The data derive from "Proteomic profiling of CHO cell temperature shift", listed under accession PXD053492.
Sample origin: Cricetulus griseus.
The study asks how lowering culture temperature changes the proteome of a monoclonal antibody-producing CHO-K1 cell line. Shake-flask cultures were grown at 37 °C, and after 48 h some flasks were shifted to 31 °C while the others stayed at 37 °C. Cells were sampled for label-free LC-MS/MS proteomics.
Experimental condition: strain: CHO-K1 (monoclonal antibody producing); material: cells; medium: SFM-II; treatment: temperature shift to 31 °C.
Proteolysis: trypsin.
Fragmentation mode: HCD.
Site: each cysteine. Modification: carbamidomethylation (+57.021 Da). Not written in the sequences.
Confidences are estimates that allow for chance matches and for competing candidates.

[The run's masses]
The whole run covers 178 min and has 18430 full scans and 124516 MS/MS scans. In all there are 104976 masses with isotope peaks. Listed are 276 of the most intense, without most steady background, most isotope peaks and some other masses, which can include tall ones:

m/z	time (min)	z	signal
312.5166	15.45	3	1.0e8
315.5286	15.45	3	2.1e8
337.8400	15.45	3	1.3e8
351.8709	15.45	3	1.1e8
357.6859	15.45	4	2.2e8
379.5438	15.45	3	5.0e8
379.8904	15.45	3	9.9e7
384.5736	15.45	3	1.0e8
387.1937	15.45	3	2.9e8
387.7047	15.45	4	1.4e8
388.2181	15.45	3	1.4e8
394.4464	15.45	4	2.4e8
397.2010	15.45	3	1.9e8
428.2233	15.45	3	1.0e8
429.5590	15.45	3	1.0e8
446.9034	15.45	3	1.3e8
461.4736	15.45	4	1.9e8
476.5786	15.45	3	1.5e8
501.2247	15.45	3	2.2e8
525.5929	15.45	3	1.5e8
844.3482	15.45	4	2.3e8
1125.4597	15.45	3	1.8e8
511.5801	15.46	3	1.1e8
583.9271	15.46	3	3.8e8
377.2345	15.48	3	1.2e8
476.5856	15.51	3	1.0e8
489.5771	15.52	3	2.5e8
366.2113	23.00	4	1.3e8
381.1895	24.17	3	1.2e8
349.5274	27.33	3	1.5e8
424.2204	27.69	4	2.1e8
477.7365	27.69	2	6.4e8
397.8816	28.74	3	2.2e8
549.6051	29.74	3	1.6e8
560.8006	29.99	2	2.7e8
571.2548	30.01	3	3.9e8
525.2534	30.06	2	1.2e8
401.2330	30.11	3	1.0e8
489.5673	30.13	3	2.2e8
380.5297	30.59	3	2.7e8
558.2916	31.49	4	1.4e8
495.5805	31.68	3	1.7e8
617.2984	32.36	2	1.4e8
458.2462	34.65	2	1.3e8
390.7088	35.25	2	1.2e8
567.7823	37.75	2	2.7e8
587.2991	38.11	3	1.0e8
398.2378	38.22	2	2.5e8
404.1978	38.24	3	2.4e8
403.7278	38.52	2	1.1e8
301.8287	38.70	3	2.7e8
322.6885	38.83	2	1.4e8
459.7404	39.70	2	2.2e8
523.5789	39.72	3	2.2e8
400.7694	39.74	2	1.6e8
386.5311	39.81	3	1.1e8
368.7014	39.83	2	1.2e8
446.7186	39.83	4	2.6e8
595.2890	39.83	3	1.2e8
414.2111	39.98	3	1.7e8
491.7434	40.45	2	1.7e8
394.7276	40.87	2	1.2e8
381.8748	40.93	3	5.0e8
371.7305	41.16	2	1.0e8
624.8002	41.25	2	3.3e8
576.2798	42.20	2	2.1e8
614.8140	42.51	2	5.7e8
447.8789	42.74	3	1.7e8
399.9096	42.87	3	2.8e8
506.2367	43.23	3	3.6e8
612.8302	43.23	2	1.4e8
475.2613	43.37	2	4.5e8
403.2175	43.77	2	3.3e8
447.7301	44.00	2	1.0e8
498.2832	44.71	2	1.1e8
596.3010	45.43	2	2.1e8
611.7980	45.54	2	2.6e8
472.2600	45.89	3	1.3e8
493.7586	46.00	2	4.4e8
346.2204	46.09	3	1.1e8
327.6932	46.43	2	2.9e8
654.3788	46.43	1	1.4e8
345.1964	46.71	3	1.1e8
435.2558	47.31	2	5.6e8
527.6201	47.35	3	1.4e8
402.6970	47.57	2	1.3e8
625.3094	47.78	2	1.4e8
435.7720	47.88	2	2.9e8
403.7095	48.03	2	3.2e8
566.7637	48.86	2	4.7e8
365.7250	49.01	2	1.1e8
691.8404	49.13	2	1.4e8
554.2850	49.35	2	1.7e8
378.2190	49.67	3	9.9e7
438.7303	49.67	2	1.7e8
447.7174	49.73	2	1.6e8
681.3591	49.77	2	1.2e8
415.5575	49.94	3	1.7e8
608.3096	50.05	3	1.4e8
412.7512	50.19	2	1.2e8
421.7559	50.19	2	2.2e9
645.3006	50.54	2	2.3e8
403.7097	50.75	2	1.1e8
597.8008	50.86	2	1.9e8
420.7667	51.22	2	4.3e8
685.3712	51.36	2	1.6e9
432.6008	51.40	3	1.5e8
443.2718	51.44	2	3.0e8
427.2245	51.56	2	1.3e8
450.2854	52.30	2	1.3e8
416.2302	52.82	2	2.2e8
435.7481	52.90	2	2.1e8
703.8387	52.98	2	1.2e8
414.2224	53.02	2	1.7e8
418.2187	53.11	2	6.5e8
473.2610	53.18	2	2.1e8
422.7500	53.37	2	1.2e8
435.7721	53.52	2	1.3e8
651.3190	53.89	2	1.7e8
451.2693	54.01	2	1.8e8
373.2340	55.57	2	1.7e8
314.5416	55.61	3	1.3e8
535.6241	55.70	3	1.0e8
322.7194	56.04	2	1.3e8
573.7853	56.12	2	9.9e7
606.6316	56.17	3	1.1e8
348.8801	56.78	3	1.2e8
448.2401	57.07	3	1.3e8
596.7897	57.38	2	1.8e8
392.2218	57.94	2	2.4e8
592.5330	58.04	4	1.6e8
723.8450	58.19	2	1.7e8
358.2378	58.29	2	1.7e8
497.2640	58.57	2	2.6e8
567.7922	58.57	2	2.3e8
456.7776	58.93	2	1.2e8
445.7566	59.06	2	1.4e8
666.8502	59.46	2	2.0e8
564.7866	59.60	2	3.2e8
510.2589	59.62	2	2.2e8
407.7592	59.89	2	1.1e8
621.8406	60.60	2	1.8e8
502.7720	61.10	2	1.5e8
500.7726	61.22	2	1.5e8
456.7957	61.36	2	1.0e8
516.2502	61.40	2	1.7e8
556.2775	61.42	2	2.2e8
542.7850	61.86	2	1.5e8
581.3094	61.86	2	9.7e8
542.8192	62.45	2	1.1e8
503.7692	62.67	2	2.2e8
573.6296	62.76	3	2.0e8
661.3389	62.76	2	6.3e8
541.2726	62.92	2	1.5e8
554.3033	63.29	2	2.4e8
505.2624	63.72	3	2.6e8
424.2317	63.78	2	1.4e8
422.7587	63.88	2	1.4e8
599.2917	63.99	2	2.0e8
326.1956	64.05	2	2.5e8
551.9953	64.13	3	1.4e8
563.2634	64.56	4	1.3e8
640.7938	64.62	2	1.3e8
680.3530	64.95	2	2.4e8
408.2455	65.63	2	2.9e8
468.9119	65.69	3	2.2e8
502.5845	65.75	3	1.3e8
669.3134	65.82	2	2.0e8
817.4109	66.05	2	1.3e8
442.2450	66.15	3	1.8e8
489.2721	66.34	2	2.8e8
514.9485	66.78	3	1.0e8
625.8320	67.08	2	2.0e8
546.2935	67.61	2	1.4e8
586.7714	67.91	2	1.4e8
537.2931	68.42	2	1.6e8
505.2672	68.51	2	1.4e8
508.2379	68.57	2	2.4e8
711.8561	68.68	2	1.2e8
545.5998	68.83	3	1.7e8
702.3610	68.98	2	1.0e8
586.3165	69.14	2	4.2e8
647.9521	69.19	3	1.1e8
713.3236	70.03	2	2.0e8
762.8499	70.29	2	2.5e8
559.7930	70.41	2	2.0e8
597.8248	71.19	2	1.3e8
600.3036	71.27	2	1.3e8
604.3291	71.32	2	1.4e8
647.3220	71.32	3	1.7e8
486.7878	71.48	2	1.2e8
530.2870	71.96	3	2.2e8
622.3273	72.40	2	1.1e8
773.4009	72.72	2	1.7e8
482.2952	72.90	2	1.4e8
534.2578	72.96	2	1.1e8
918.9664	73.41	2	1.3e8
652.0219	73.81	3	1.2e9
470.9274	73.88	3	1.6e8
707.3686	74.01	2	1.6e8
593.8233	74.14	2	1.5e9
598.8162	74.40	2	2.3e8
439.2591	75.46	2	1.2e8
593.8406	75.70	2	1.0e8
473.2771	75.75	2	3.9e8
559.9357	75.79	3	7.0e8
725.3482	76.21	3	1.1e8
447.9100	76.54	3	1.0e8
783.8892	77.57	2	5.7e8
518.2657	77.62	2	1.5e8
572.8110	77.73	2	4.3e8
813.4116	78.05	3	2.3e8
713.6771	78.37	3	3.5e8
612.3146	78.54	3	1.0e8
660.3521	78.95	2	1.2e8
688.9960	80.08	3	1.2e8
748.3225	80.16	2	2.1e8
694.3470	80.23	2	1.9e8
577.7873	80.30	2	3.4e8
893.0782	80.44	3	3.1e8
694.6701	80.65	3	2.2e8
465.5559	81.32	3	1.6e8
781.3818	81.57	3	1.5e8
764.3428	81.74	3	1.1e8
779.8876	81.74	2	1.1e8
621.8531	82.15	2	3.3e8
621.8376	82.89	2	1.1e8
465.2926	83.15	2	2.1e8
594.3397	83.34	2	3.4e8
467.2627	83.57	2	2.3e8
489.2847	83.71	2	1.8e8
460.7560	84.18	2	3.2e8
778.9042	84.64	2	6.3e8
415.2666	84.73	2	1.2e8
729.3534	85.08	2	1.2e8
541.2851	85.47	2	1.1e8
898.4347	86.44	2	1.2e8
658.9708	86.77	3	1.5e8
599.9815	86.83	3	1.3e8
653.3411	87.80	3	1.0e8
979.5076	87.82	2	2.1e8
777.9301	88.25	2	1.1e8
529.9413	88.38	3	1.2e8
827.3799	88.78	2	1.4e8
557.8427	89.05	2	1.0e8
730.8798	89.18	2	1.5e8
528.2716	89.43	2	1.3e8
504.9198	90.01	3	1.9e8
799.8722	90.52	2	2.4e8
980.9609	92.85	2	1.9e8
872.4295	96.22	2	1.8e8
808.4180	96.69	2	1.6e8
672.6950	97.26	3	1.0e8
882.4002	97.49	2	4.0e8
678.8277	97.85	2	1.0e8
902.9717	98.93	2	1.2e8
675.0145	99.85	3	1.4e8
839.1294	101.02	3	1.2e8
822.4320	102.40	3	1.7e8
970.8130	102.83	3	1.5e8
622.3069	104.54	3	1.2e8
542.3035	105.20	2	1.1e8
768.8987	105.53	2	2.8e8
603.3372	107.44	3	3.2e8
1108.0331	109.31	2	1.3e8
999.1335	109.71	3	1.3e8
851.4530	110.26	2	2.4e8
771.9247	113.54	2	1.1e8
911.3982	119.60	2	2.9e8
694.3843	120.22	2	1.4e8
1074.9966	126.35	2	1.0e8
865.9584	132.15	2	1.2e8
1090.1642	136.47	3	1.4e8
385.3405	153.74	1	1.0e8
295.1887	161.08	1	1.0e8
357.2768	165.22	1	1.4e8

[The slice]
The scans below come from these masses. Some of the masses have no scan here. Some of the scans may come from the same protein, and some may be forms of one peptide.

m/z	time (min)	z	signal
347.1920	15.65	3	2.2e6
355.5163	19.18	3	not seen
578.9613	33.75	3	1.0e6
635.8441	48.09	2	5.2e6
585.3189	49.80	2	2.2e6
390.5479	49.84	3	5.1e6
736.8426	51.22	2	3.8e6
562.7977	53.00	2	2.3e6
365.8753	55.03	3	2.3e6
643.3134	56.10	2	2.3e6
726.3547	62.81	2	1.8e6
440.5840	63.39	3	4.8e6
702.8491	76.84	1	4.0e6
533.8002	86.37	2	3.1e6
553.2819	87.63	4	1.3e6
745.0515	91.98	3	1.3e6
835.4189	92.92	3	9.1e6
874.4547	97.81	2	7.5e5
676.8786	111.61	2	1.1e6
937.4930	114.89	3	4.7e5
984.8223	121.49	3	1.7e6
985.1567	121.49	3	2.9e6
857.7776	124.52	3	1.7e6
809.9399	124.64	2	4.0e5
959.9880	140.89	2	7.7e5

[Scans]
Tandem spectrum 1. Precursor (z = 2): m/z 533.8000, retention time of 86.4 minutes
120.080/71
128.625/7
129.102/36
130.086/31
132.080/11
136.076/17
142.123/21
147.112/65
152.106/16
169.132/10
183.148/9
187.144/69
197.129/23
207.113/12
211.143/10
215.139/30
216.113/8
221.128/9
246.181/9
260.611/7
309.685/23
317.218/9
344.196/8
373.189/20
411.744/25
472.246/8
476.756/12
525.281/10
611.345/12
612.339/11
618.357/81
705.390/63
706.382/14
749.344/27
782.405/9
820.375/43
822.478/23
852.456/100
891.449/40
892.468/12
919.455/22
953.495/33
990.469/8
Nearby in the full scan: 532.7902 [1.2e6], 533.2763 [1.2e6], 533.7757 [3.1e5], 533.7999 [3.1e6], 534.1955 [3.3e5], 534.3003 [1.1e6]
Match: LTFSPFQVK
Assignment confidence: 99%
Close rivals: none
Source protein: alpha-mannosidase (I79_003606, G3H0F1)
Peak annotations:
- Imm-F, 120.080
- y1-H2O, 129.102
- y1-NH3, 130.086
- y1, 147.112
- a2, 187.144
- b2-H2O, 197.129
- b2, 215.139
- y2, 246.181
- y5^2, 309.685
- b3-H2O, 344.196
- p-NH3^2, 525.281
- y5, 618.357
- y6, 705.390
- y7, 852.456
- y8, 953.495

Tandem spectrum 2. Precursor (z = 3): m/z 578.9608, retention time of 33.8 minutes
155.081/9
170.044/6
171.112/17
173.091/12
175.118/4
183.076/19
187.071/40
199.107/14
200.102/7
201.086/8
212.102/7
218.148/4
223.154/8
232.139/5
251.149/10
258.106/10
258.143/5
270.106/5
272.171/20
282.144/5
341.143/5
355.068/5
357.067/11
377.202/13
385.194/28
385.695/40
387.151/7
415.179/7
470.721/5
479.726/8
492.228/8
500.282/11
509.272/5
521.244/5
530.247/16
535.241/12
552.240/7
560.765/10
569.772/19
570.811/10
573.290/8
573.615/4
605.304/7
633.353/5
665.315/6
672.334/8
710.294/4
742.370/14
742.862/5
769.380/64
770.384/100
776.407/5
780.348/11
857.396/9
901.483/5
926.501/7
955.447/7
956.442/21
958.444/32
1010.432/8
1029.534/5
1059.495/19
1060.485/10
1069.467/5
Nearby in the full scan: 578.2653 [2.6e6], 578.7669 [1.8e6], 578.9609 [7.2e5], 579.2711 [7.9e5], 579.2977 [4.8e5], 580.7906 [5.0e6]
Match: HLEELQTNHSSLQAK
Assignment confidence: 60%
Close rivals: something unlisted (40%)
Source protein: Coiled-coil domain-containing protein 93 (Ccdc93, G3H5F2), if the peptide is right
Peak annotations:
- y2, 218.148
- a2, 223.154
- b2, 251.149
- y7-NH3^2, 377.202
- p-NH3^3, 573.290
- y11-NH3^2, 605.304
- y6, 633.353
- y13^2, 742.862
Another precursor seems to contribute: EAGEPGDVEPR, 2+, precursor 578.26. Ions: y1 175.118, b2 201.086, b3 258.106, y2 272.171, b4 387.151, y4 500.282, y6 672.334, y7 769.380, y9 955.447

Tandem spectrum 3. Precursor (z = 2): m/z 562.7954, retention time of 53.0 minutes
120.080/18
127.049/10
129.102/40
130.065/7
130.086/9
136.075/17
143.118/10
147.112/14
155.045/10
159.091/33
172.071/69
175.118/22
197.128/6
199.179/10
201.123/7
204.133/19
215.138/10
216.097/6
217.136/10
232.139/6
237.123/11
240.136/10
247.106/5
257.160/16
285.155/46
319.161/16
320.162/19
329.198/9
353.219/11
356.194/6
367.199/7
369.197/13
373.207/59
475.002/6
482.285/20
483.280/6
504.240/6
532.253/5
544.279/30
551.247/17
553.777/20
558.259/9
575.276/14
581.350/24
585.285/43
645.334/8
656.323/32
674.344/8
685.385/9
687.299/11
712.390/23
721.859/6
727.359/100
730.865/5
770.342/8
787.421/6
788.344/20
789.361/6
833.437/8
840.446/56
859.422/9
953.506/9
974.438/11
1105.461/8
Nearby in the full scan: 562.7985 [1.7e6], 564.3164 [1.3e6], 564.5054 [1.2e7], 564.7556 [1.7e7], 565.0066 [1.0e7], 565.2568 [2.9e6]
Match: GNIIAAPDPEK
Assignment confidence: 90%
Close rivals: none
Source protein: alpha-mannosidase (I79_003606, G3H0F1)
Peak annotations:
- y1-H2O, 129.102
- y1-NH3, 130.086
- y1, 147.112
- b2-NH3, 155.045
- b2, 172.071
- internal AAP, 240.136
- a3, 257.160
- b3, 285.155
- internal IAAP, 353.219
- y3, 373.207
- y5, 585.285
- y6, 656.323
- y7, 727.359
- y8, 840.446

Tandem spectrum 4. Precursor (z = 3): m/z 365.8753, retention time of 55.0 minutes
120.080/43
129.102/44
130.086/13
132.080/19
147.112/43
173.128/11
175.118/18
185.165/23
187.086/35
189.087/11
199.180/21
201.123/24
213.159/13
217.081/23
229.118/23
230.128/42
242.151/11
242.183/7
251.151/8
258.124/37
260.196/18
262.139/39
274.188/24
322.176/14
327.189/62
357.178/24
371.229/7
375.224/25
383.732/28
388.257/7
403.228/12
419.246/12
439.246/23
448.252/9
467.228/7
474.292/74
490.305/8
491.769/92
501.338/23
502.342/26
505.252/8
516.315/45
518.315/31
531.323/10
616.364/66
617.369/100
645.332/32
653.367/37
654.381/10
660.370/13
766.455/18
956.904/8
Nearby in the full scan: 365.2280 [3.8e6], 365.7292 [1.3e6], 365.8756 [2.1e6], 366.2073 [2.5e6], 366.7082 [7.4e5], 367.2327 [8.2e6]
Match: LSELHLEVR
Assignment confidence: 99%
Close rivals: none
Source protein: Protein kinase C and casein kinase II substrate protein 3 (Pacsin3, G3GYK0)
Peak annotations:
- a2, 173.128
- y1, 175.118
- b2, 201.123
- y2, 274.188
- y5^2, 327.189
- y6^2, 383.732
- y3, 403.228
- y7-H2O^2, 439.246
- y7^2, 448.252
- y8^2, 491.769
- y4, 516.315
- y5, 653.367
- y6, 766.455

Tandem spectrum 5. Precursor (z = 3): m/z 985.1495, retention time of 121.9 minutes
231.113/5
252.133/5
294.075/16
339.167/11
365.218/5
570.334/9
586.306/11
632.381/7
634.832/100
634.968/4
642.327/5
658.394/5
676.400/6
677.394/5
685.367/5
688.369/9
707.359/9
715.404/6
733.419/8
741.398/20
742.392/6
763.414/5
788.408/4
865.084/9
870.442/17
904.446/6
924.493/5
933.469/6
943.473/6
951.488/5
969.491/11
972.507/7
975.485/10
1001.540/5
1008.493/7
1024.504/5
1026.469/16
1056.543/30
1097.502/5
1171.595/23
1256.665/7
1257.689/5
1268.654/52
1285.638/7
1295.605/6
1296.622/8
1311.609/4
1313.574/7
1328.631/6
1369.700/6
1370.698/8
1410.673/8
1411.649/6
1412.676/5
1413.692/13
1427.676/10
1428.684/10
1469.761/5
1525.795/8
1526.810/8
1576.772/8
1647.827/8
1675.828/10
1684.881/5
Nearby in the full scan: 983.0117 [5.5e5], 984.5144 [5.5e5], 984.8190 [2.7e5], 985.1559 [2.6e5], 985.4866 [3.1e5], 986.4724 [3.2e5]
Match: LDLWNLN(+0.98)NDTEVPTASISVEGNPALNR
Assignment confidence: 40%
Close rivals: LDLWNLNN(+0.98)DTEVPTASISVEGNPALNR (35%); LDLWNLNNDTEVPTASISVEGNPALNR at M+1 (5%); something unlisted (20%)
Source protein: Cytoplasmic dynein 1 intermediate chain 2 (Dync1i2, A0A9J7G3H3)
Peak annotations under the best match:
- y5, 570.334
- b5, 642.327
- y7, 741.398
- y15^2, 763.414
- b7, 870.442
- y9-H2O, 951.488
- y10, 1056.543
- y12, 1256.665
- b11-H2O, 1311.609
- b12-H2O, 1410.673
- b12-NH3, 1411.649
- b12, 1428.684
- y15, 1525.795
- y15+i, 1526.810

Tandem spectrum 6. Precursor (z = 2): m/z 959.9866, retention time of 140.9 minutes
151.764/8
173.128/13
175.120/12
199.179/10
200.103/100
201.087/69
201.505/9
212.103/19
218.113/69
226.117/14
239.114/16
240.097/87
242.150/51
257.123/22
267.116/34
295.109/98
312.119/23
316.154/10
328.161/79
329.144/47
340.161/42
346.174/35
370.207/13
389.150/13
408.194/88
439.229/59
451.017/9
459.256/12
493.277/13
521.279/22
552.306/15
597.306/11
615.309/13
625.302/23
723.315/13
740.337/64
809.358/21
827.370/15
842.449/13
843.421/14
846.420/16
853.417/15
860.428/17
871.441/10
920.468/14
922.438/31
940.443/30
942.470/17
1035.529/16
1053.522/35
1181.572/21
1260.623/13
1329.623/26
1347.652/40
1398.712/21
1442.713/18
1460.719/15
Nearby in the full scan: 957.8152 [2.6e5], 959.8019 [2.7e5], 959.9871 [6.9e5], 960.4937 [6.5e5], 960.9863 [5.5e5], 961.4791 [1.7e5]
Match: YMLLPNQVWDSIIQQA
Assignment confidence: 99%
Close rivals: none
Source protein: Exportin-1 (Xpo1, A0A8C2QBN1)
Peak annotations:
- y2-H2O, 200.103
- y2-NH3, 201.087
- y2, 218.113
- a2, 267.116
- b2, 295.109
- y3-H2O, 328.161
- y3-NH3, 329.144
- internal PNQ, 340.161
- y3, 346.174
- internal IQQ, 370.207
- b3, 408.194
- internal PNQV, 439.229
- y4, 459.256
- b4, 521.279
- internal PNQVWD, 740.337
- b7-NH3, 843.421
- b7, 860.428
- b8-NH3, 942.470
- b10, 1260.623
- b11-H2O, 1329.623
- b11, 1347.652
- y12, 1398.712
- b12-H2O, 1442.713
- b12, 1460.719

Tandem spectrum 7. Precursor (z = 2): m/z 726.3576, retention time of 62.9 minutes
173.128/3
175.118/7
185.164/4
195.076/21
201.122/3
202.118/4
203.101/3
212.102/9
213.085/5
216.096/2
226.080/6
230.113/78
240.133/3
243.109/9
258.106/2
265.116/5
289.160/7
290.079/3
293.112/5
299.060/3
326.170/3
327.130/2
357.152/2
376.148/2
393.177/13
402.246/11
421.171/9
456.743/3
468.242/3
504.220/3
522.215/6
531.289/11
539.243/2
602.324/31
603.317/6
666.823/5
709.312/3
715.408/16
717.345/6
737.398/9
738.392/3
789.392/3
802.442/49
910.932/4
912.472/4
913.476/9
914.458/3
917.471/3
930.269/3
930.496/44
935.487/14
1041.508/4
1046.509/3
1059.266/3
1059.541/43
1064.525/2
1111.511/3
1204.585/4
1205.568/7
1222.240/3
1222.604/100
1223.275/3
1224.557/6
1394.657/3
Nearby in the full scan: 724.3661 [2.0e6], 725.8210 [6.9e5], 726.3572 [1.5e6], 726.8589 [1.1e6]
Match: TQYEQSLAELNR
Assignment confidence: 99%
Close rivals: none
Source protein: Protein kinase C and casein kinase II substrate protein 3 (Pacsin3, G3GYK0)
Peak annotations:
- internal SL-CO, 173.128
- y1, 175.118
- internal SL, 201.122
- a2, 202.118
- b2-H2O, 212.102
- b2-NH3, 213.085
- internal QS, 216.096
- b2, 230.113
- internal EQ, 258.106
- internal YE-CO, 265.116
- y2, 289.160
- internal YE, 293.112
- b3-NH3, 376.148
- b3, 393.177
- y3, 402.246
- internal QYE, 421.171
- y8-H2O^2, 456.743
- b4, 522.215
- y4, 531.289
- y5, 602.324
- y11-H2O^2, 666.823
- y6, 715.408
- p-H2O^2, 717.345
- y7, 802.442
- y8-NH3, 913.476
- y8, 930.496
- y9, 1059.541
- y10-H2O, 1204.585
- y10-NH3, 1205.568
- y10, 1222.604

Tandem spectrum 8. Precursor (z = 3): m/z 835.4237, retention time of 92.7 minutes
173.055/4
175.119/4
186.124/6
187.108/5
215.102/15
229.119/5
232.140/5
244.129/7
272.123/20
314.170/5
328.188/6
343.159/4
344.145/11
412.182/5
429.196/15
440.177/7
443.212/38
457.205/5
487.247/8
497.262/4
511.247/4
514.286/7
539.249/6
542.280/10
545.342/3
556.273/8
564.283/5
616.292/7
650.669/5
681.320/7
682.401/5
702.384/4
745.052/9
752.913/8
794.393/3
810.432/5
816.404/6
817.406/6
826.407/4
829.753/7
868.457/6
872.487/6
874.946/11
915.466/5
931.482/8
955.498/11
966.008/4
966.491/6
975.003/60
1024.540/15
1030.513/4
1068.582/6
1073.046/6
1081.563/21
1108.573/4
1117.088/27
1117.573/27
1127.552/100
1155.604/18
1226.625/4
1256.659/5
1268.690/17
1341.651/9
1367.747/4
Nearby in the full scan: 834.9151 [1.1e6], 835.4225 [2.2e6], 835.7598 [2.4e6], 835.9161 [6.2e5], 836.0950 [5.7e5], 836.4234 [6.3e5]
Match: DGVANVSIEDHVISLSGEHSIIGR
Assignment confidence: 99%
Close rivals: none
Source protein: Superoxide dismutase [Cu-Zn] (Sod1, A0A8C2MAH9)
Peak annotations:
- b2, 173.055
- y1, 175.119
- internal VS, 187.108
- y2, 232.140
- a3, 244.129
- b3, 272.123
- b4, 343.159
- b5-NH3, 440.177
- b5, 457.205
- b6-NH3, 539.249
- y5, 545.342
- b6, 556.273
- y6, 682.401
- y21^3, 745.052
- y14^2, 752.913
- y15^2, 810.432
- p-NH3^3, 829.753
- y8, 868.457
- y16^2, 874.946
- y17^2, 931.482
- y9, 955.498
- y18-H2O^2, 966.008
- y18-NH3^2, 966.491
- y18^2, 975.003
- y19^2, 1024.540
- y10, 1068.582
- y20-NH3^2, 1073.046
- y20^2, 1081.563
- y21-NH3^2, 1108.573
- y21^2, 1117.088
- y11, 1155.604
- y12, 1268.690
- y13, 1367.747

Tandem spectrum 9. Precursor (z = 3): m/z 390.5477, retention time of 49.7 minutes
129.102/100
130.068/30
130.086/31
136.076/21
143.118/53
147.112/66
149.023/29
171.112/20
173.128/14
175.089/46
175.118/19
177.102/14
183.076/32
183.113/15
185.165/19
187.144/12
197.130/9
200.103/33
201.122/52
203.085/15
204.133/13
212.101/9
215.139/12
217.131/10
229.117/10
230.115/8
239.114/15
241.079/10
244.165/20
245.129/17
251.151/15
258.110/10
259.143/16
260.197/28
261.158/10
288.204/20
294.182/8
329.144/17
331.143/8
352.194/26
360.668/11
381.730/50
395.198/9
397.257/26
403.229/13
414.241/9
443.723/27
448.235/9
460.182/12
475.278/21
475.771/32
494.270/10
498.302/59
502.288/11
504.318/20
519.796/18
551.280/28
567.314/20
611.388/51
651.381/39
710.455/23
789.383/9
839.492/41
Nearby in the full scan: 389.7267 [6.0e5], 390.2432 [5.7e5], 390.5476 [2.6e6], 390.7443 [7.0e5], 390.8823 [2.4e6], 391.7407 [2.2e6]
Match: MAQEVLTHLK
Assignment confidence: 99%
Close rivals: none
Source protein: Exportin-1 (Xpo1, A0A8C2QBN1)
Peak annotations:
- y1-H2O, 129.102
- y1-NH3, 130.086
- y1, 147.112
- a2, 175.089
- b2, 203.085
- y2, 260.197
- internal AQE, 329.144
- b3, 331.143
- y3, 397.257
- b4, 460.182
- y8-H2O^2, 475.278
- y8-NH3^2, 475.771
- y4, 498.302
- y9^2, 519.796
- y5, 611.388
- y6, 710.455
- y7, 839.492

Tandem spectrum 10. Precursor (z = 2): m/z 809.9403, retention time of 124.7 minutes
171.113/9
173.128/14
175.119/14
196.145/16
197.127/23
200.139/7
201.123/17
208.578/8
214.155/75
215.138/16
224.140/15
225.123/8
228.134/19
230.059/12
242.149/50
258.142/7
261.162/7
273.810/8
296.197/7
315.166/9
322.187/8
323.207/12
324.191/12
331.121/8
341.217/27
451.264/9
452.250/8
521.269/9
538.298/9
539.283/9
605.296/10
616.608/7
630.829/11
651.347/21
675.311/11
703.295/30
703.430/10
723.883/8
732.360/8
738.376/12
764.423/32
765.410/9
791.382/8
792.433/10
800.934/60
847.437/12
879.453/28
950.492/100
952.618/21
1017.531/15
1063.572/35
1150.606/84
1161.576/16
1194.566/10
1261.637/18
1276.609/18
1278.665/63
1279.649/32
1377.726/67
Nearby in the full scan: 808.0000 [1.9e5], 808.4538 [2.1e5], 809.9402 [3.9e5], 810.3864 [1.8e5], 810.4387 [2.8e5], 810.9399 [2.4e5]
Match: QIVQSIADLSEIFR
Assignment confidence: 99%
Close rivals: none
Source protein: Syntaxin-16 (Stx16, G3GWU0)
Peak annotations:
- internal SI-CO, 173.128
- y1, 175.119
- internal VQ-CO, 200.139
- internal SI, 201.123
- a2, 214.155
- b2-H2O, 224.140
- b2-NH3, 225.123
- internal VQ, 228.134
- b2, 242.149
- internal VQS, 315.166
- y2, 322.187
- b3-H2O, 323.207
- b3-NH3, 324.191
- b3, 341.217
- b4-H2O, 451.264
- b4-NH3, 452.250
- b5-H2O, 538.298
- b5-NH3, 539.283
- y11-H2O^2, 630.829
- y5, 651.347
- y6, 764.423
- p-H2O^2, 800.934
- y7, 879.453
- y8, 950.492
- y9, 1063.572
- y10, 1150.606
- y11-NH3, 1261.637
- y11, 1278.665
- y12, 1377.726

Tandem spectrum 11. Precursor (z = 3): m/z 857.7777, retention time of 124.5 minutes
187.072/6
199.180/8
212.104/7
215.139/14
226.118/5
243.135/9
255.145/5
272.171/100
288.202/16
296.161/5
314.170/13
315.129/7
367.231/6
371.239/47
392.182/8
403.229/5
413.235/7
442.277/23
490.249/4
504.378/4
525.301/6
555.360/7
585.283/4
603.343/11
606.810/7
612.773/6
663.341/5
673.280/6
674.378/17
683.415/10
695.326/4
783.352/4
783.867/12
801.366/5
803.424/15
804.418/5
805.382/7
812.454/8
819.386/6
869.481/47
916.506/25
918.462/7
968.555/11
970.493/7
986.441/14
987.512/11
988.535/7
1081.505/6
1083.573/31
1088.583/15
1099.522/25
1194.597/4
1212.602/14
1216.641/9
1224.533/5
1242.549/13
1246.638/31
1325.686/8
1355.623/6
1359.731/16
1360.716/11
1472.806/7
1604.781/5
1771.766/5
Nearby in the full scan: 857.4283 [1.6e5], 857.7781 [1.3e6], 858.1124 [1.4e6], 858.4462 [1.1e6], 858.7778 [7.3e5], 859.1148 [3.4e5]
Match: EIAVGDSEGQIIIYDVGEQIAVPR
Assignment confidence: 99%
Close rivals: none
Source protein: Cytoplasmic dynein 1 intermediate chain 2 (Dync1i2, A0A9J7G3H3)
Peak annotations:
- internal EG, 187.072
- a2, 215.139
- b2, 243.135
- y2-NH3, 255.145
- y2, 272.171
- b3-H2O, 296.161
- b3, 314.170
- internal EGQ, 315.129
- y3, 371.239
- internal IYD, 392.182
- b4, 413.235
- y4, 442.277
- y5, 555.360
- b6, 585.283
- y6, 683.415
- b8-H2O, 783.352
- b8, 801.366
- y7, 812.454
- y8, 869.481
- y9, 968.555
- b10, 986.441
- b11-H2O, 1081.505
- y10, 1083.573
- b11, 1099.522
- b12-H2O, 1194.597
- b12, 1212.602
- y11, 1246.638
- b13, 1325.686
- y12, 1359.731
- y13, 1472.806
Another precursor seems to contribute: VPQTVVDDEDSGLQTALEASLDLR, 3+, precursor 857.76. Ions: y2 288.202, y3 403.229, b5 525.301, y5 603.343, y6 674.378, y7 803.424, y8 916.506, y11 1216.641, b12 1242.549, b13 1355.623

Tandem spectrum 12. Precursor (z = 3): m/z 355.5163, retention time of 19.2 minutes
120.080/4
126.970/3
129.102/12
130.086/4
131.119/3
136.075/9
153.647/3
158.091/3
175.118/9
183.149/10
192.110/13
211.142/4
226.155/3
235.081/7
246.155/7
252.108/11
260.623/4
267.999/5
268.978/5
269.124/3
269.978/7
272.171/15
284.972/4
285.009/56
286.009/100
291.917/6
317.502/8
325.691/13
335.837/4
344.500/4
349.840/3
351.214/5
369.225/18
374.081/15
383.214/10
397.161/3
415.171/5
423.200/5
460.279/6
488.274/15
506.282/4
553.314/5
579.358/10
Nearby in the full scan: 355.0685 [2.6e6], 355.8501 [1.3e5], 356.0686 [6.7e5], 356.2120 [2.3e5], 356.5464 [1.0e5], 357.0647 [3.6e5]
Match: NHYPGLHAR
Assignment confidence: 99%
Close rivals: none
Source protein: alpha-mannosidase (I79_003606, G3H0F1)
Peak annotations:
- Imm-Y, 136.075
- y1-NH3, 158.091
- y1, 175.118
- y3^2, 192.110
- b2-NH3, 235.081
- y2, 246.155
- b2, 252.108
- y8^3, 317.502
- y6^2, 325.691
- p-NH3^3, 349.840
- y3, 383.214
- b3-H2O, 397.161
- b3, 415.171
- y5, 553.314
Another precursor seems to contribute: RPPHPLPPR, 3+, precursor 356.21. Ions: y2 272.171, b3 351.214, y3 369.225, b4 488.274, y5 579.358

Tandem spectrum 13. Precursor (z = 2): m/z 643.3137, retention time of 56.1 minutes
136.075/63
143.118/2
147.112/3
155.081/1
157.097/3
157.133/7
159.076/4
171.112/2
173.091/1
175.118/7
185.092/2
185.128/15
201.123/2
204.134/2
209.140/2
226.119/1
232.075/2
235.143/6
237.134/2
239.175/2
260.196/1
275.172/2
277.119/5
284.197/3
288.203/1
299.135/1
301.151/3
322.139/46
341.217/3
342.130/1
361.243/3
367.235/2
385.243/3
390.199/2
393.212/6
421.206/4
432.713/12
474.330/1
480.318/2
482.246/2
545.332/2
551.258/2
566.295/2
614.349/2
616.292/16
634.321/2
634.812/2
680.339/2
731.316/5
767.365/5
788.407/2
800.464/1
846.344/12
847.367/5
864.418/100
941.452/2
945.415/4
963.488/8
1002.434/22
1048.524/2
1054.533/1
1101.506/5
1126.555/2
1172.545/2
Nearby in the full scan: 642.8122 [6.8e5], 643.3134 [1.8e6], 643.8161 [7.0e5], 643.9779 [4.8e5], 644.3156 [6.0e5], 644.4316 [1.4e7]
Match: LAVGVDDPEDAGK
Assignment confidence: 99%
Close rivals: none
Source protein: Legumain (Lgmn, G3I1H5)
Peak annotations:
- y1, 147.112
- a2, 157.133
- b2, 185.128
- y2, 204.134
- y3, 275.172
- b3, 284.197
- b4, 341.217
- internal DPE, 342.130
- y4, 390.199
- y11^2, 551.258
- y6, 616.292
- p-H2O^2, 634.321
- p-NH3^2, 634.812
- y7, 731.316
- y8, 846.344
- y9, 945.415
- y10, 1002.434
- y11, 1101.506
- y12, 1172.545

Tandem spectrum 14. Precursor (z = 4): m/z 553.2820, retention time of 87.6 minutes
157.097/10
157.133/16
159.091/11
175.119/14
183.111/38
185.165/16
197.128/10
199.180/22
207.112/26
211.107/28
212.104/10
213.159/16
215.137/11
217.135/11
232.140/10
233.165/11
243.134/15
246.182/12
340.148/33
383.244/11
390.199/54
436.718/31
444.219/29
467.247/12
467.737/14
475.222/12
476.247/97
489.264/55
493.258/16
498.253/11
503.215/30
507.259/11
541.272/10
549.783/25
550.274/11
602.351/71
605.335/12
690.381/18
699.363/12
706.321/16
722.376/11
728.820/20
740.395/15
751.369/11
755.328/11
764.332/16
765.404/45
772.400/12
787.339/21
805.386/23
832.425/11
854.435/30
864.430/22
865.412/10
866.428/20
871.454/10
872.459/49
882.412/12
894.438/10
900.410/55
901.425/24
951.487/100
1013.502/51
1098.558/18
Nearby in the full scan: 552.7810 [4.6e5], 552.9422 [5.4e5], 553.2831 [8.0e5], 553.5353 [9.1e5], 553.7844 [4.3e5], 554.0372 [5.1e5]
Match: FTDHGATGLLVFPNEDLHVK
Assignment confidence: 90%
Close rivals: none
Source protein: Legumain (Lgmn, G3I1H5)
Peak annotations:
- y2, 246.182
- y3, 383.244
- y8-H2O^2, 467.247
- y8-NH3^2, 467.737
- y8^2, 476.247
- b10-H2O^2, 498.253
- b10^2, 507.259
- y9-NH3^2, 541.272
- y9^2, 549.783
- internal PNEDLH, 706.321
- y6-H2O, 722.376
- y6, 740.395
- b8, 787.339
- y7, 854.435
- b9-H2O, 882.412
- b9, 900.410
- y8, 951.487
- b10, 1013.502
- y9, 1098.558

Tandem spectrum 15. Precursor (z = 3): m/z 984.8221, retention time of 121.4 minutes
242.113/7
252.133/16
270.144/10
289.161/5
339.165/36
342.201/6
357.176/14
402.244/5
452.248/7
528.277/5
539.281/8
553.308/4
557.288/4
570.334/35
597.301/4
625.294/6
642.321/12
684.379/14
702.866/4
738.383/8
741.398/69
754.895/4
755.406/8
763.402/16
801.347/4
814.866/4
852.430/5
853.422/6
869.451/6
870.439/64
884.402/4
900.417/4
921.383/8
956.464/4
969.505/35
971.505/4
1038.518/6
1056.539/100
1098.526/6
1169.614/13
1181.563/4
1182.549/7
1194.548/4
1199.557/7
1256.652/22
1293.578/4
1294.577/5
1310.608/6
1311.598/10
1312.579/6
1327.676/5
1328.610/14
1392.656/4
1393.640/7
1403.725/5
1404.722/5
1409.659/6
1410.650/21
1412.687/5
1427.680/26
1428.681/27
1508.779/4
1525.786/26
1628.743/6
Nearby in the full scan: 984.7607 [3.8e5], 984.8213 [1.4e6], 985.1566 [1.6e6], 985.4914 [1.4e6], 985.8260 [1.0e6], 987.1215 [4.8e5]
Match: LDLWNLNNDTEVPTASISVEGNPALNR
Assignment confidence: 99%
Close rivals: none
Source protein: Cytoplasmic dynein 1 intermediate chain 2 (Dync1i2, A0A9J7G3H3)
Peak annotations:
- internal PTA-H2O, 252.133
- internal PTA, 270.144
- y2, 289.161
- b3, 342.201
- internal PTAS, 357.176
- y3, 402.244
- b4, 528.277
- y5-NH3, 553.308
- internal PTASIS, 557.288
- y5, 570.334
- b5-NH3, 625.294
- b5, 642.321
- y6, 684.379
- b6-NH3, 738.383
- y7, 741.398
- y15-NH3^2, 754.895
- b6, 755.406
- y15^2, 763.402
- b7-NH3, 852.430
- y8-NH3, 853.422
- b7, 869.451
- y8, 870.439
- y9, 969.505
- y10-H2O, 1038.518
- y10, 1056.539
- b9, 1098.526
- y11, 1169.614
- b10-H2O, 1181.563
- b10-NH3, 1182.549
- b10, 1199.557
- y12, 1256.652
- b11-H2O, 1310.608
- b11-NH3, 1311.598
- y13, 1327.676
- b11, 1328.610
- b12-H2O, 1409.659
- b12-NH3, 1410.650
- b12, 1427.680
- b12+i, 1428.681
- y15-NH3, 1508.779
- y15, 1525.786

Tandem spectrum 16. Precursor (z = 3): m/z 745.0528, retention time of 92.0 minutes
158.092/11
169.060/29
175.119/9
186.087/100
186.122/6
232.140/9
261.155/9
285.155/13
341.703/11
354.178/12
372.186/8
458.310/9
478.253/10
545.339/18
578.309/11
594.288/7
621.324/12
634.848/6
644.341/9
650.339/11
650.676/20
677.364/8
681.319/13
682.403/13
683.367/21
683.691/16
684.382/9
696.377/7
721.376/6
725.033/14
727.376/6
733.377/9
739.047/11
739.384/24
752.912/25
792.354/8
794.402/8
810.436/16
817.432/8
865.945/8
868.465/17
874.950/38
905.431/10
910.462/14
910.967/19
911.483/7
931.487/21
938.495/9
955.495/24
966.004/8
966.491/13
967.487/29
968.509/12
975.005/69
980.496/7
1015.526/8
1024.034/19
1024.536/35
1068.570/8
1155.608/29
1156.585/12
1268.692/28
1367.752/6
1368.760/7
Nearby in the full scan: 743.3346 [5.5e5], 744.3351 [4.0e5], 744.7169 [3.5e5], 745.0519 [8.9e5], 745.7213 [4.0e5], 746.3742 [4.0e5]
Compared with scan 8, the neutral mass is about 271.11 Da lighter. Recurring here: that scan's y12, y13, y14^2, y15^2, y16^2, y17^2, y18^2 and y19^2. Shifted by that mass: scan 8's b5 to 186.087 (b2 here), b6 to 285.155 (b3 here).
Match: ANVSIEDHVISLSGEHSIIGR
Assignment confidence: 99%
Close rivals: none
Source protein: Superoxide dismutase [Cu-Zn] (Sod1, A0A8C2MAH9)
Peak annotations:
- a2, 158.092
- b2-NH3, 169.060
- y1, 175.119
- b2, 186.087
- y2, 232.140
- b3, 285.155
- y6^2, 341.703
- b4-H2O, 354.178
- b4, 372.186
- y4, 458.310
- y9^2, 478.253
- y5, 545.339
- y11^2, 578.309
- y12^2, 634.848
- y18^3, 650.339
- y18^3+i, 650.676
- y6, 682.403
- y19^3, 683.367
- y13^2, 684.382
- y20^3, 721.376
- p-H2O^3, 739.047
- p-NH3^3, 739.384
- y14^2, 752.912
- y7-NH3, 794.402
- y15^2, 810.436
- y16-H2O^2, 865.945
- y8, 868.465
- y16^2, 874.950
- y17^2, 931.487
- y9, 955.495
- y18-H2O^2, 966.004
- y18-NH3^2, 966.491
- y18^2, 975.005
- y19-H2O^2, 1015.526
- y19^2, 1024.536
- y10, 1068.570
- y11, 1155.608
- y12, 1268.692
- y13, 1367.752
- y13+i, 1368.760

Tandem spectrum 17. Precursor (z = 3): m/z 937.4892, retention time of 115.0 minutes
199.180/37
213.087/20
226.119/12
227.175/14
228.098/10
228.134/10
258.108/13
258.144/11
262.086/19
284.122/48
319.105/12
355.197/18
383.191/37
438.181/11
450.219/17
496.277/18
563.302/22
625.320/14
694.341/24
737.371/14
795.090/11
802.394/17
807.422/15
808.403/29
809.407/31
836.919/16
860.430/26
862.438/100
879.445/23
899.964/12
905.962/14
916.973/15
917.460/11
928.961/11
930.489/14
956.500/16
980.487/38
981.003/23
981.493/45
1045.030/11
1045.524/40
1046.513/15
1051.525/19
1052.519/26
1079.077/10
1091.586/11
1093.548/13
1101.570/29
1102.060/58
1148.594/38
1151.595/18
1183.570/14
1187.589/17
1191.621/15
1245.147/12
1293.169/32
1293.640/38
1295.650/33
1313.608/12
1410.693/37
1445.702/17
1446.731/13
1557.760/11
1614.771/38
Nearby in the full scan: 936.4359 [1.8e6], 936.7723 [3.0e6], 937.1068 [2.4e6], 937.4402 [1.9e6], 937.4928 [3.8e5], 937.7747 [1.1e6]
Match: LLPDAVLEQLTTASEADIKESPENVK
Assignment confidence: 90%
Close rivals: none
Source protein: Nucleolar protein 7 (Nol7, A0A3L7GNY6)
Peak annotations:
- a2, 199.180
- b2, 227.175
- y7, 802.394
- y15^2, 809.407
- y8, 930.489
- y18^2, 980.487
- y19^2, 1045.030
- y20^2, 1101.570
- y13, 1445.702
Another precursor seems to contribute: TCGFDFGGNIIMLSTDK, 2+, precursor 938.43. Ions: b2 262.086, b3 319.105, y4 450.219, y5 563.302, y6 694.341, y7 807.422, y11 1148.594, y13 1410.693, y14 1557.760

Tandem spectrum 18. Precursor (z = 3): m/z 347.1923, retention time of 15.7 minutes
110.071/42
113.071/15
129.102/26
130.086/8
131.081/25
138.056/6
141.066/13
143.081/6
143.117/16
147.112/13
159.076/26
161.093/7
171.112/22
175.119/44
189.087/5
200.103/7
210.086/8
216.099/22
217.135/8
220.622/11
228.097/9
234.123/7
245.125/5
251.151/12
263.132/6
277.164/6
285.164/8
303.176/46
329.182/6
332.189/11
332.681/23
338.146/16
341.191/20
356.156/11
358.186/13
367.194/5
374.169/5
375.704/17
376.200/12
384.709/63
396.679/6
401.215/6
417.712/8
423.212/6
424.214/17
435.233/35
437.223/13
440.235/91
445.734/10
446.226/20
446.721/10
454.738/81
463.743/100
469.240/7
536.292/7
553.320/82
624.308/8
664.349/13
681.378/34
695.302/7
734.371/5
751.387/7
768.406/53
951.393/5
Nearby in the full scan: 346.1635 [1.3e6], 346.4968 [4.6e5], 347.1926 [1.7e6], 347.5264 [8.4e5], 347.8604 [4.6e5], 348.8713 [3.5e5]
Match: LGTSQLHQR
Assignment confidence: 99%
Close rivals: none
Source protein: Coiled-coil domain-containing protein 93 (Ccdc93, G3H5F2)
Peak annotations:
- Imm-H, 110.071
- internal GT-CO, 131.081
- internal GT-H2O, 141.066
- a2, 143.117
- internal GT, 159.076
- internal TS-CO, 161.093
- b2, 171.112
- y1, 175.119
- internal TS, 189.087
- internal SQ, 216.099
- y3^2, 220.622
- internal LH, 251.151
- y4^2, 277.164
- y2-H2O, 285.164
- y2, 303.176
- internal SQL, 329.182
- y5-NH3^2, 332.681
- y5^2, 341.191
- internal GTSQ, 374.169
- y6-H2O^2, 375.704
- y6-NH3^2, 376.200
- y6^2, 384.709
- y3-NH3, 423.212
- y7^2, 435.233
- y3, 440.235
- y8-H2O^2, 454.738
- y8^2, 463.743
- b5-H2O, 469.240
- y4-NH3, 536.292
- y4, 553.320
- y5-NH3, 664.349
- y5, 681.378
- y6-NH3, 751.387
- y6, 768.406

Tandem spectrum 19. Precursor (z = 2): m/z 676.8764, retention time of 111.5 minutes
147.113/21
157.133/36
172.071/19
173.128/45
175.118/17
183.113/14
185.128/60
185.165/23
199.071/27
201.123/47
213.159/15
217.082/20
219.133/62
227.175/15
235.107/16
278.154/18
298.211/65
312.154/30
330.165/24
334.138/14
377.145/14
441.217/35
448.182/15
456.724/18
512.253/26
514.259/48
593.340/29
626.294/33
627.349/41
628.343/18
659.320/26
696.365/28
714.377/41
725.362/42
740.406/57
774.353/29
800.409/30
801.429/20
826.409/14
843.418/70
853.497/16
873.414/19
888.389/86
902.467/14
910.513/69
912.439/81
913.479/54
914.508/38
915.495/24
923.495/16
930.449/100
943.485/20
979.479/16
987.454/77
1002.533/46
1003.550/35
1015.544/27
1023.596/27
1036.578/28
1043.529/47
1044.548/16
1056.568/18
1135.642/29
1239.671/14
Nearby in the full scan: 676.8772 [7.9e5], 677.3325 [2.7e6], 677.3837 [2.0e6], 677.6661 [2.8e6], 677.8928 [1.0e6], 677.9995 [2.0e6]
Relative to scan 4, the neutral mass is about 257.13 Da heavier. The peaks in common include scan 4's b2. Moved by the same mass: that scan's y5 to 910.513 (y7 here), y6 to 1023.596 (y8 here).
Match: LSELHLEVREK
Assignment confidence: 90%
Close rivals: none
Source protein: Protein kinase C and casein kinase II substrate protein 3 (Pacsin3, G3GYK0)
Peak annotations:
- y1, 147.113
- a2, 173.128
- b2-H2O, 183.113
- b2, 201.123
- b3-H2O, 312.154
- b3, 330.165
- y7, 910.513
- y8, 1023.596
- y10, 1239.671
Another precursor seems to contribute: RLEDLSESIVNDFAYMK, 3+, precursor 677.33. Ions: y2 278.154, y3 441.217, y4 512.253, b4 514.259, b5 627.349, y5 659.320, b6 714.377, y6 774.353, b7 843.418, y7 888.389, b8 930.449, y8 987.454

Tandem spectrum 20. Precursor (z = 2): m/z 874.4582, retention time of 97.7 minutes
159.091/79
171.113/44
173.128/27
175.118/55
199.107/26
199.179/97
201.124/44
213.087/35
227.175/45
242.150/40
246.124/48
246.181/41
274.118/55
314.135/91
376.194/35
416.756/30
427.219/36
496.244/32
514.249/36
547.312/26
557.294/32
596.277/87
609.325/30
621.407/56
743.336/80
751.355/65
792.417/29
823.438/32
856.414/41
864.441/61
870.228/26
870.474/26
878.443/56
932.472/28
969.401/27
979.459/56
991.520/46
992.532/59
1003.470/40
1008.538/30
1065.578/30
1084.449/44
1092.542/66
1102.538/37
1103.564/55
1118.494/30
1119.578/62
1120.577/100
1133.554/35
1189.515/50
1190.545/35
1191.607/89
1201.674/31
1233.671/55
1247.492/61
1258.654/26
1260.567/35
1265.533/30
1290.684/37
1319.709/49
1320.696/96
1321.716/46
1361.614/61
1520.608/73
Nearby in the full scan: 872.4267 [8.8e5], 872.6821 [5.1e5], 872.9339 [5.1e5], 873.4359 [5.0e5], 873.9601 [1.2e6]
Match: LSQEVVLDIGCPYVR
Assignment confidence: 90%
Close rivals: none
Source protein: alpha-mannosidase (I79_003606, G3H0F1)
Peak annotations:
- a2, 173.128
- y1, 175.118
- b2, 201.124
- b5, 557.294
- y6, 751.355
- y7, 864.441
- y8, 979.459
- y9, 1092.542
- y10, 1191.607
- y11, 1290.684

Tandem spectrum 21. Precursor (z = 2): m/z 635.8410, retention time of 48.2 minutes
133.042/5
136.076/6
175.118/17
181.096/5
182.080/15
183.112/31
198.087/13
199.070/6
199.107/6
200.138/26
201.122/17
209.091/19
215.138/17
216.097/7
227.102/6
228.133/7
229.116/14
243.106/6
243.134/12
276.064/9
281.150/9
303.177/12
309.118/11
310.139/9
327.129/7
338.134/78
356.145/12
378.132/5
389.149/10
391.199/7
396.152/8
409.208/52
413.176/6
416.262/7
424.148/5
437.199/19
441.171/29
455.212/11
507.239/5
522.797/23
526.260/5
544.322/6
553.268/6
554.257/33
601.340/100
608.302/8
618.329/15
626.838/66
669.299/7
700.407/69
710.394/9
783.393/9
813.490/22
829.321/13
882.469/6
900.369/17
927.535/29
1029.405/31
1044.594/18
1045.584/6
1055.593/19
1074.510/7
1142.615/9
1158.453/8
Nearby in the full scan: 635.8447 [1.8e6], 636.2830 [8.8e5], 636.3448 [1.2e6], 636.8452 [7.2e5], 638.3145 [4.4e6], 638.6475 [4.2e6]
Match: QSQNLVGQIQR
Assignment confidence: 99%
Close rivals: none
Source protein: Legumain (Lgmn, G3I1H5)
Peak annotations:
- y1, 175.118
- b2-H2O, 198.087
- b2-NH3, 199.070
- internal NL-CO, 200.138
- b2, 216.097
- internal NL, 228.133
- internal QN, 243.106
- y2, 303.177
- b3-NH3, 327.129
- y3, 416.262
- b4-NH3, 441.171
- y4, 544.322
- b5-H2O, 553.268
- b5-NH3, 554.257
- y5, 601.340
- p-H2O^2, 626.838
- y6, 700.407
- y7, 813.490
- y8, 927.535
- y9, 1055.593
- y10, 1142.615
Another precursor seems to contribute: IEEACEMYAR, 2+, precursor 636.27. Ions: b2 243.134, y5 669.299, y7 900.369, y8 1029.405, y9 1158.453

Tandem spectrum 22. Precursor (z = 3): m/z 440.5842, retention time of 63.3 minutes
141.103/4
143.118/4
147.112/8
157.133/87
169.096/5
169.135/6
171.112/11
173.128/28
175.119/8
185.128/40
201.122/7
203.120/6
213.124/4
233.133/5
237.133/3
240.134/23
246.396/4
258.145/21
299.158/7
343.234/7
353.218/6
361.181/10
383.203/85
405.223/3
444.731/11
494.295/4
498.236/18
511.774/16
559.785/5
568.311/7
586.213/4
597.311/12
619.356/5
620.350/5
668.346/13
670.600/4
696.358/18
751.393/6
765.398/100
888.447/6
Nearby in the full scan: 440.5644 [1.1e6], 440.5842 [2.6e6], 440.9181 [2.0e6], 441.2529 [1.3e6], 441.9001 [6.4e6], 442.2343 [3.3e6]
Match: ALLGSLPAVHGER
Assignment confidence: 99%
Close rivals: none
Source protein: Tubulin-specific chaperone D (Tbcd, A0A9J7GD53)
Peak annotations:
- internal PA-CO, 141.103
- internal LG-CO, 143.118
- a2, 157.133
- internal PA, 169.096
- internal LG, 171.112
- internal SL-CO, 173.128
- y1, 175.119
- b2, 185.128
- internal SL, 201.122
- internal VH, 237.133
- internal LGS-H2O, 240.134
- internal LGS, 258.145
- y5^2, 299.158
- y3, 361.181
- y7^2, 383.203
- internal PAVH, 405.223
- y4, 498.236
- y10^2, 511.774
- y11^2, 568.311
- y5, 597.311
- y6, 668.346
- y7, 765.398

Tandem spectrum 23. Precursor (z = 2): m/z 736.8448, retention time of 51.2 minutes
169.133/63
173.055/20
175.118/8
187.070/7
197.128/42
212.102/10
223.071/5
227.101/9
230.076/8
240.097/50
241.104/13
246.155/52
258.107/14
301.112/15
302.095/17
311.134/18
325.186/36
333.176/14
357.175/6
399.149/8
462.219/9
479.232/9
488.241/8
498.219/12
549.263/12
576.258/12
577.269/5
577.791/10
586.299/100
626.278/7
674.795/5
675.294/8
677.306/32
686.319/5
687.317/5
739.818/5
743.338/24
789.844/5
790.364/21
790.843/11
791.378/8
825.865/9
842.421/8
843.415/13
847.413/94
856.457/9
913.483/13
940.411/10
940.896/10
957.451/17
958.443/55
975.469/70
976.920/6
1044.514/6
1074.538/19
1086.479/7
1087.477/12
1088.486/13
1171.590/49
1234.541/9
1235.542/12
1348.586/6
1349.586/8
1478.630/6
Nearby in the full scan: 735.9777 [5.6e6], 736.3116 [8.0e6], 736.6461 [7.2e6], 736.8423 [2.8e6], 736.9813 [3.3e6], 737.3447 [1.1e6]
Match: DGEPVQGLTNEGEK
Assignment confidence: 99%
Close rivals: none
Source protein: alpha-mannosidase (I79_003606, G3H0F1)
Peak annotations:
- internal PV-CO, 169.133
- b2, 173.055
- internal GE, 187.070
- internal PV, 197.128
- internal EP, 227.101
- internal NEG, 301.112
- b3, 302.095
- internal PVQ, 325.186
- y3, 333.176
- b4, 399.149
- y4, 462.219
- y9-H2O^2, 479.232
- y9^2, 488.241
- b5, 498.219
- y5, 576.258
- y11-NH3^2, 577.791
- y11^2, 586.299
- b6, 626.278
- y6, 677.306
- y8, 847.413
- y9-H2O, 957.451
- y9-NH3, 958.443
- y9, 975.469
- y10, 1074.538
- y11, 1171.590
Another precursor seems to contribute: EQAGGDATENFEDVGHSTDAR, 3+, precursor 735.98. Ions: y1 175.118, y2 246.155, b2 258.107, y5 549.263, y6 686.319, y7 743.338, y10 1086.479

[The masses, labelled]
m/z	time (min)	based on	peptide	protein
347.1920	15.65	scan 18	LGTSQLHQR	Ccdc93
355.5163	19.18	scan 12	NHYPGLHAR	alpha-mannosidase (G3H0F1)
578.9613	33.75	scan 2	HLEELQTNHSSLQAK (uncertain)	Ccdc93, if the peptide is right
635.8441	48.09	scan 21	QSQNLVGQIQR	Lgmn
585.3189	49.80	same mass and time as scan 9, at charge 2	MAQEVLTHLK	Xpo1
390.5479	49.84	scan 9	MAQEVLTHLK	Xpo1
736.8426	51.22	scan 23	DGEPVQGLTNEGEK	alpha-mannosidase (G3H0F1)
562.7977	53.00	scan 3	GNIIAAPDPEK	alpha-mannosidase (G3H0F1)
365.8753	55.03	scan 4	LSELHLEVR	Pacsin3
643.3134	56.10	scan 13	LAVGVDDPEDAGK	Lgmn
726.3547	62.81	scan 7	TQYEQSLAELNR	Pacsin3
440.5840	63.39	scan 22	ALLGSLPAVHGER	Tbcd
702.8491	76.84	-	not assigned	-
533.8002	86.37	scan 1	LTFSPFQVK	alpha-mannosidase (G3H0F1)
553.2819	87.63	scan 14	FTDHGATGLLVFPNEDLHVK	Lgmn
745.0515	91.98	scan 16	ANVSIEDHVISLSGEHSIIGR	Sod1
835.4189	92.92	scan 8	DGVANVSIEDHVISLSGEHSIIGR	Sod1
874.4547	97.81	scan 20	LSQEVVLDIGCPYVR	alpha-mannosidase (G3H0F1)
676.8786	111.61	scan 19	LSELHLEVREK	Pacsin3
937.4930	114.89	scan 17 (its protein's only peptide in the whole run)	LLPDAVLEQLTTASEADIKESPENVK	Nol7 (rests on one peptide)
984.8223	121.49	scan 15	LDLWNLNNDTEVPTASISVEGNPALNR	Dync1i2
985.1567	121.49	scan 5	LDLWNLN(+0.98)NDTEVPTASISVEGNPALNR (modification uncertain)	Dync1i2
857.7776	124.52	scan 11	EIAVGDSEGQIIIYDVGEQIAVPR	Dync1i2
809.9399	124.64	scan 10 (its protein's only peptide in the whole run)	QIVQSIADLSEIFR	Stx16 (rests on one peptide)
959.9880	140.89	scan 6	YMLLPNQVWDSIIQQA	Xpo1

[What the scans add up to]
- Scans 1, 3, 12, 20 and 23: 5 peptides of alpha-mannosidase (I79_003606, G3H0F1). These scans cover residues 138-151, 185-195, 334-342, 809-823 and 1074-1082 of its 1093 residues.
- Scans 4, 7 and 19: 3 peptides of Protein kinase C and casein kinase II substrate protein 3 (Pacsin3, G3GYK0). These scans cover residues 91-101 and 204-215 of its 426 residues.
- Scans 5, 11 and 15: 2 peptides of Cytoplasmic dynein 1 intermediate chain 2 (Dync1i2, A0A9J7G3H3). These scans cover residues 523-549 and 558-581 of its 612 residues.
- Scans 6 and 9: 2 peptides of Exportin-1 (Xpo1, A0A8C2QBN1). These scans cover residues 45-54 and 657-672 of its 1071 residues.
- Scans 8 and 16: 2 peptides of Superoxide dismutase [Cu-Zn] (Sod1, A0A8C2MAH9). These scans cover residues 93-116 of its 154 residues.
- Scans 13, 14 and 21: 3 peptides of Legumain (Lgmn, G3I1H5). These scans cover residues 21-33, 150-169 and 332-342 of its 438 residues.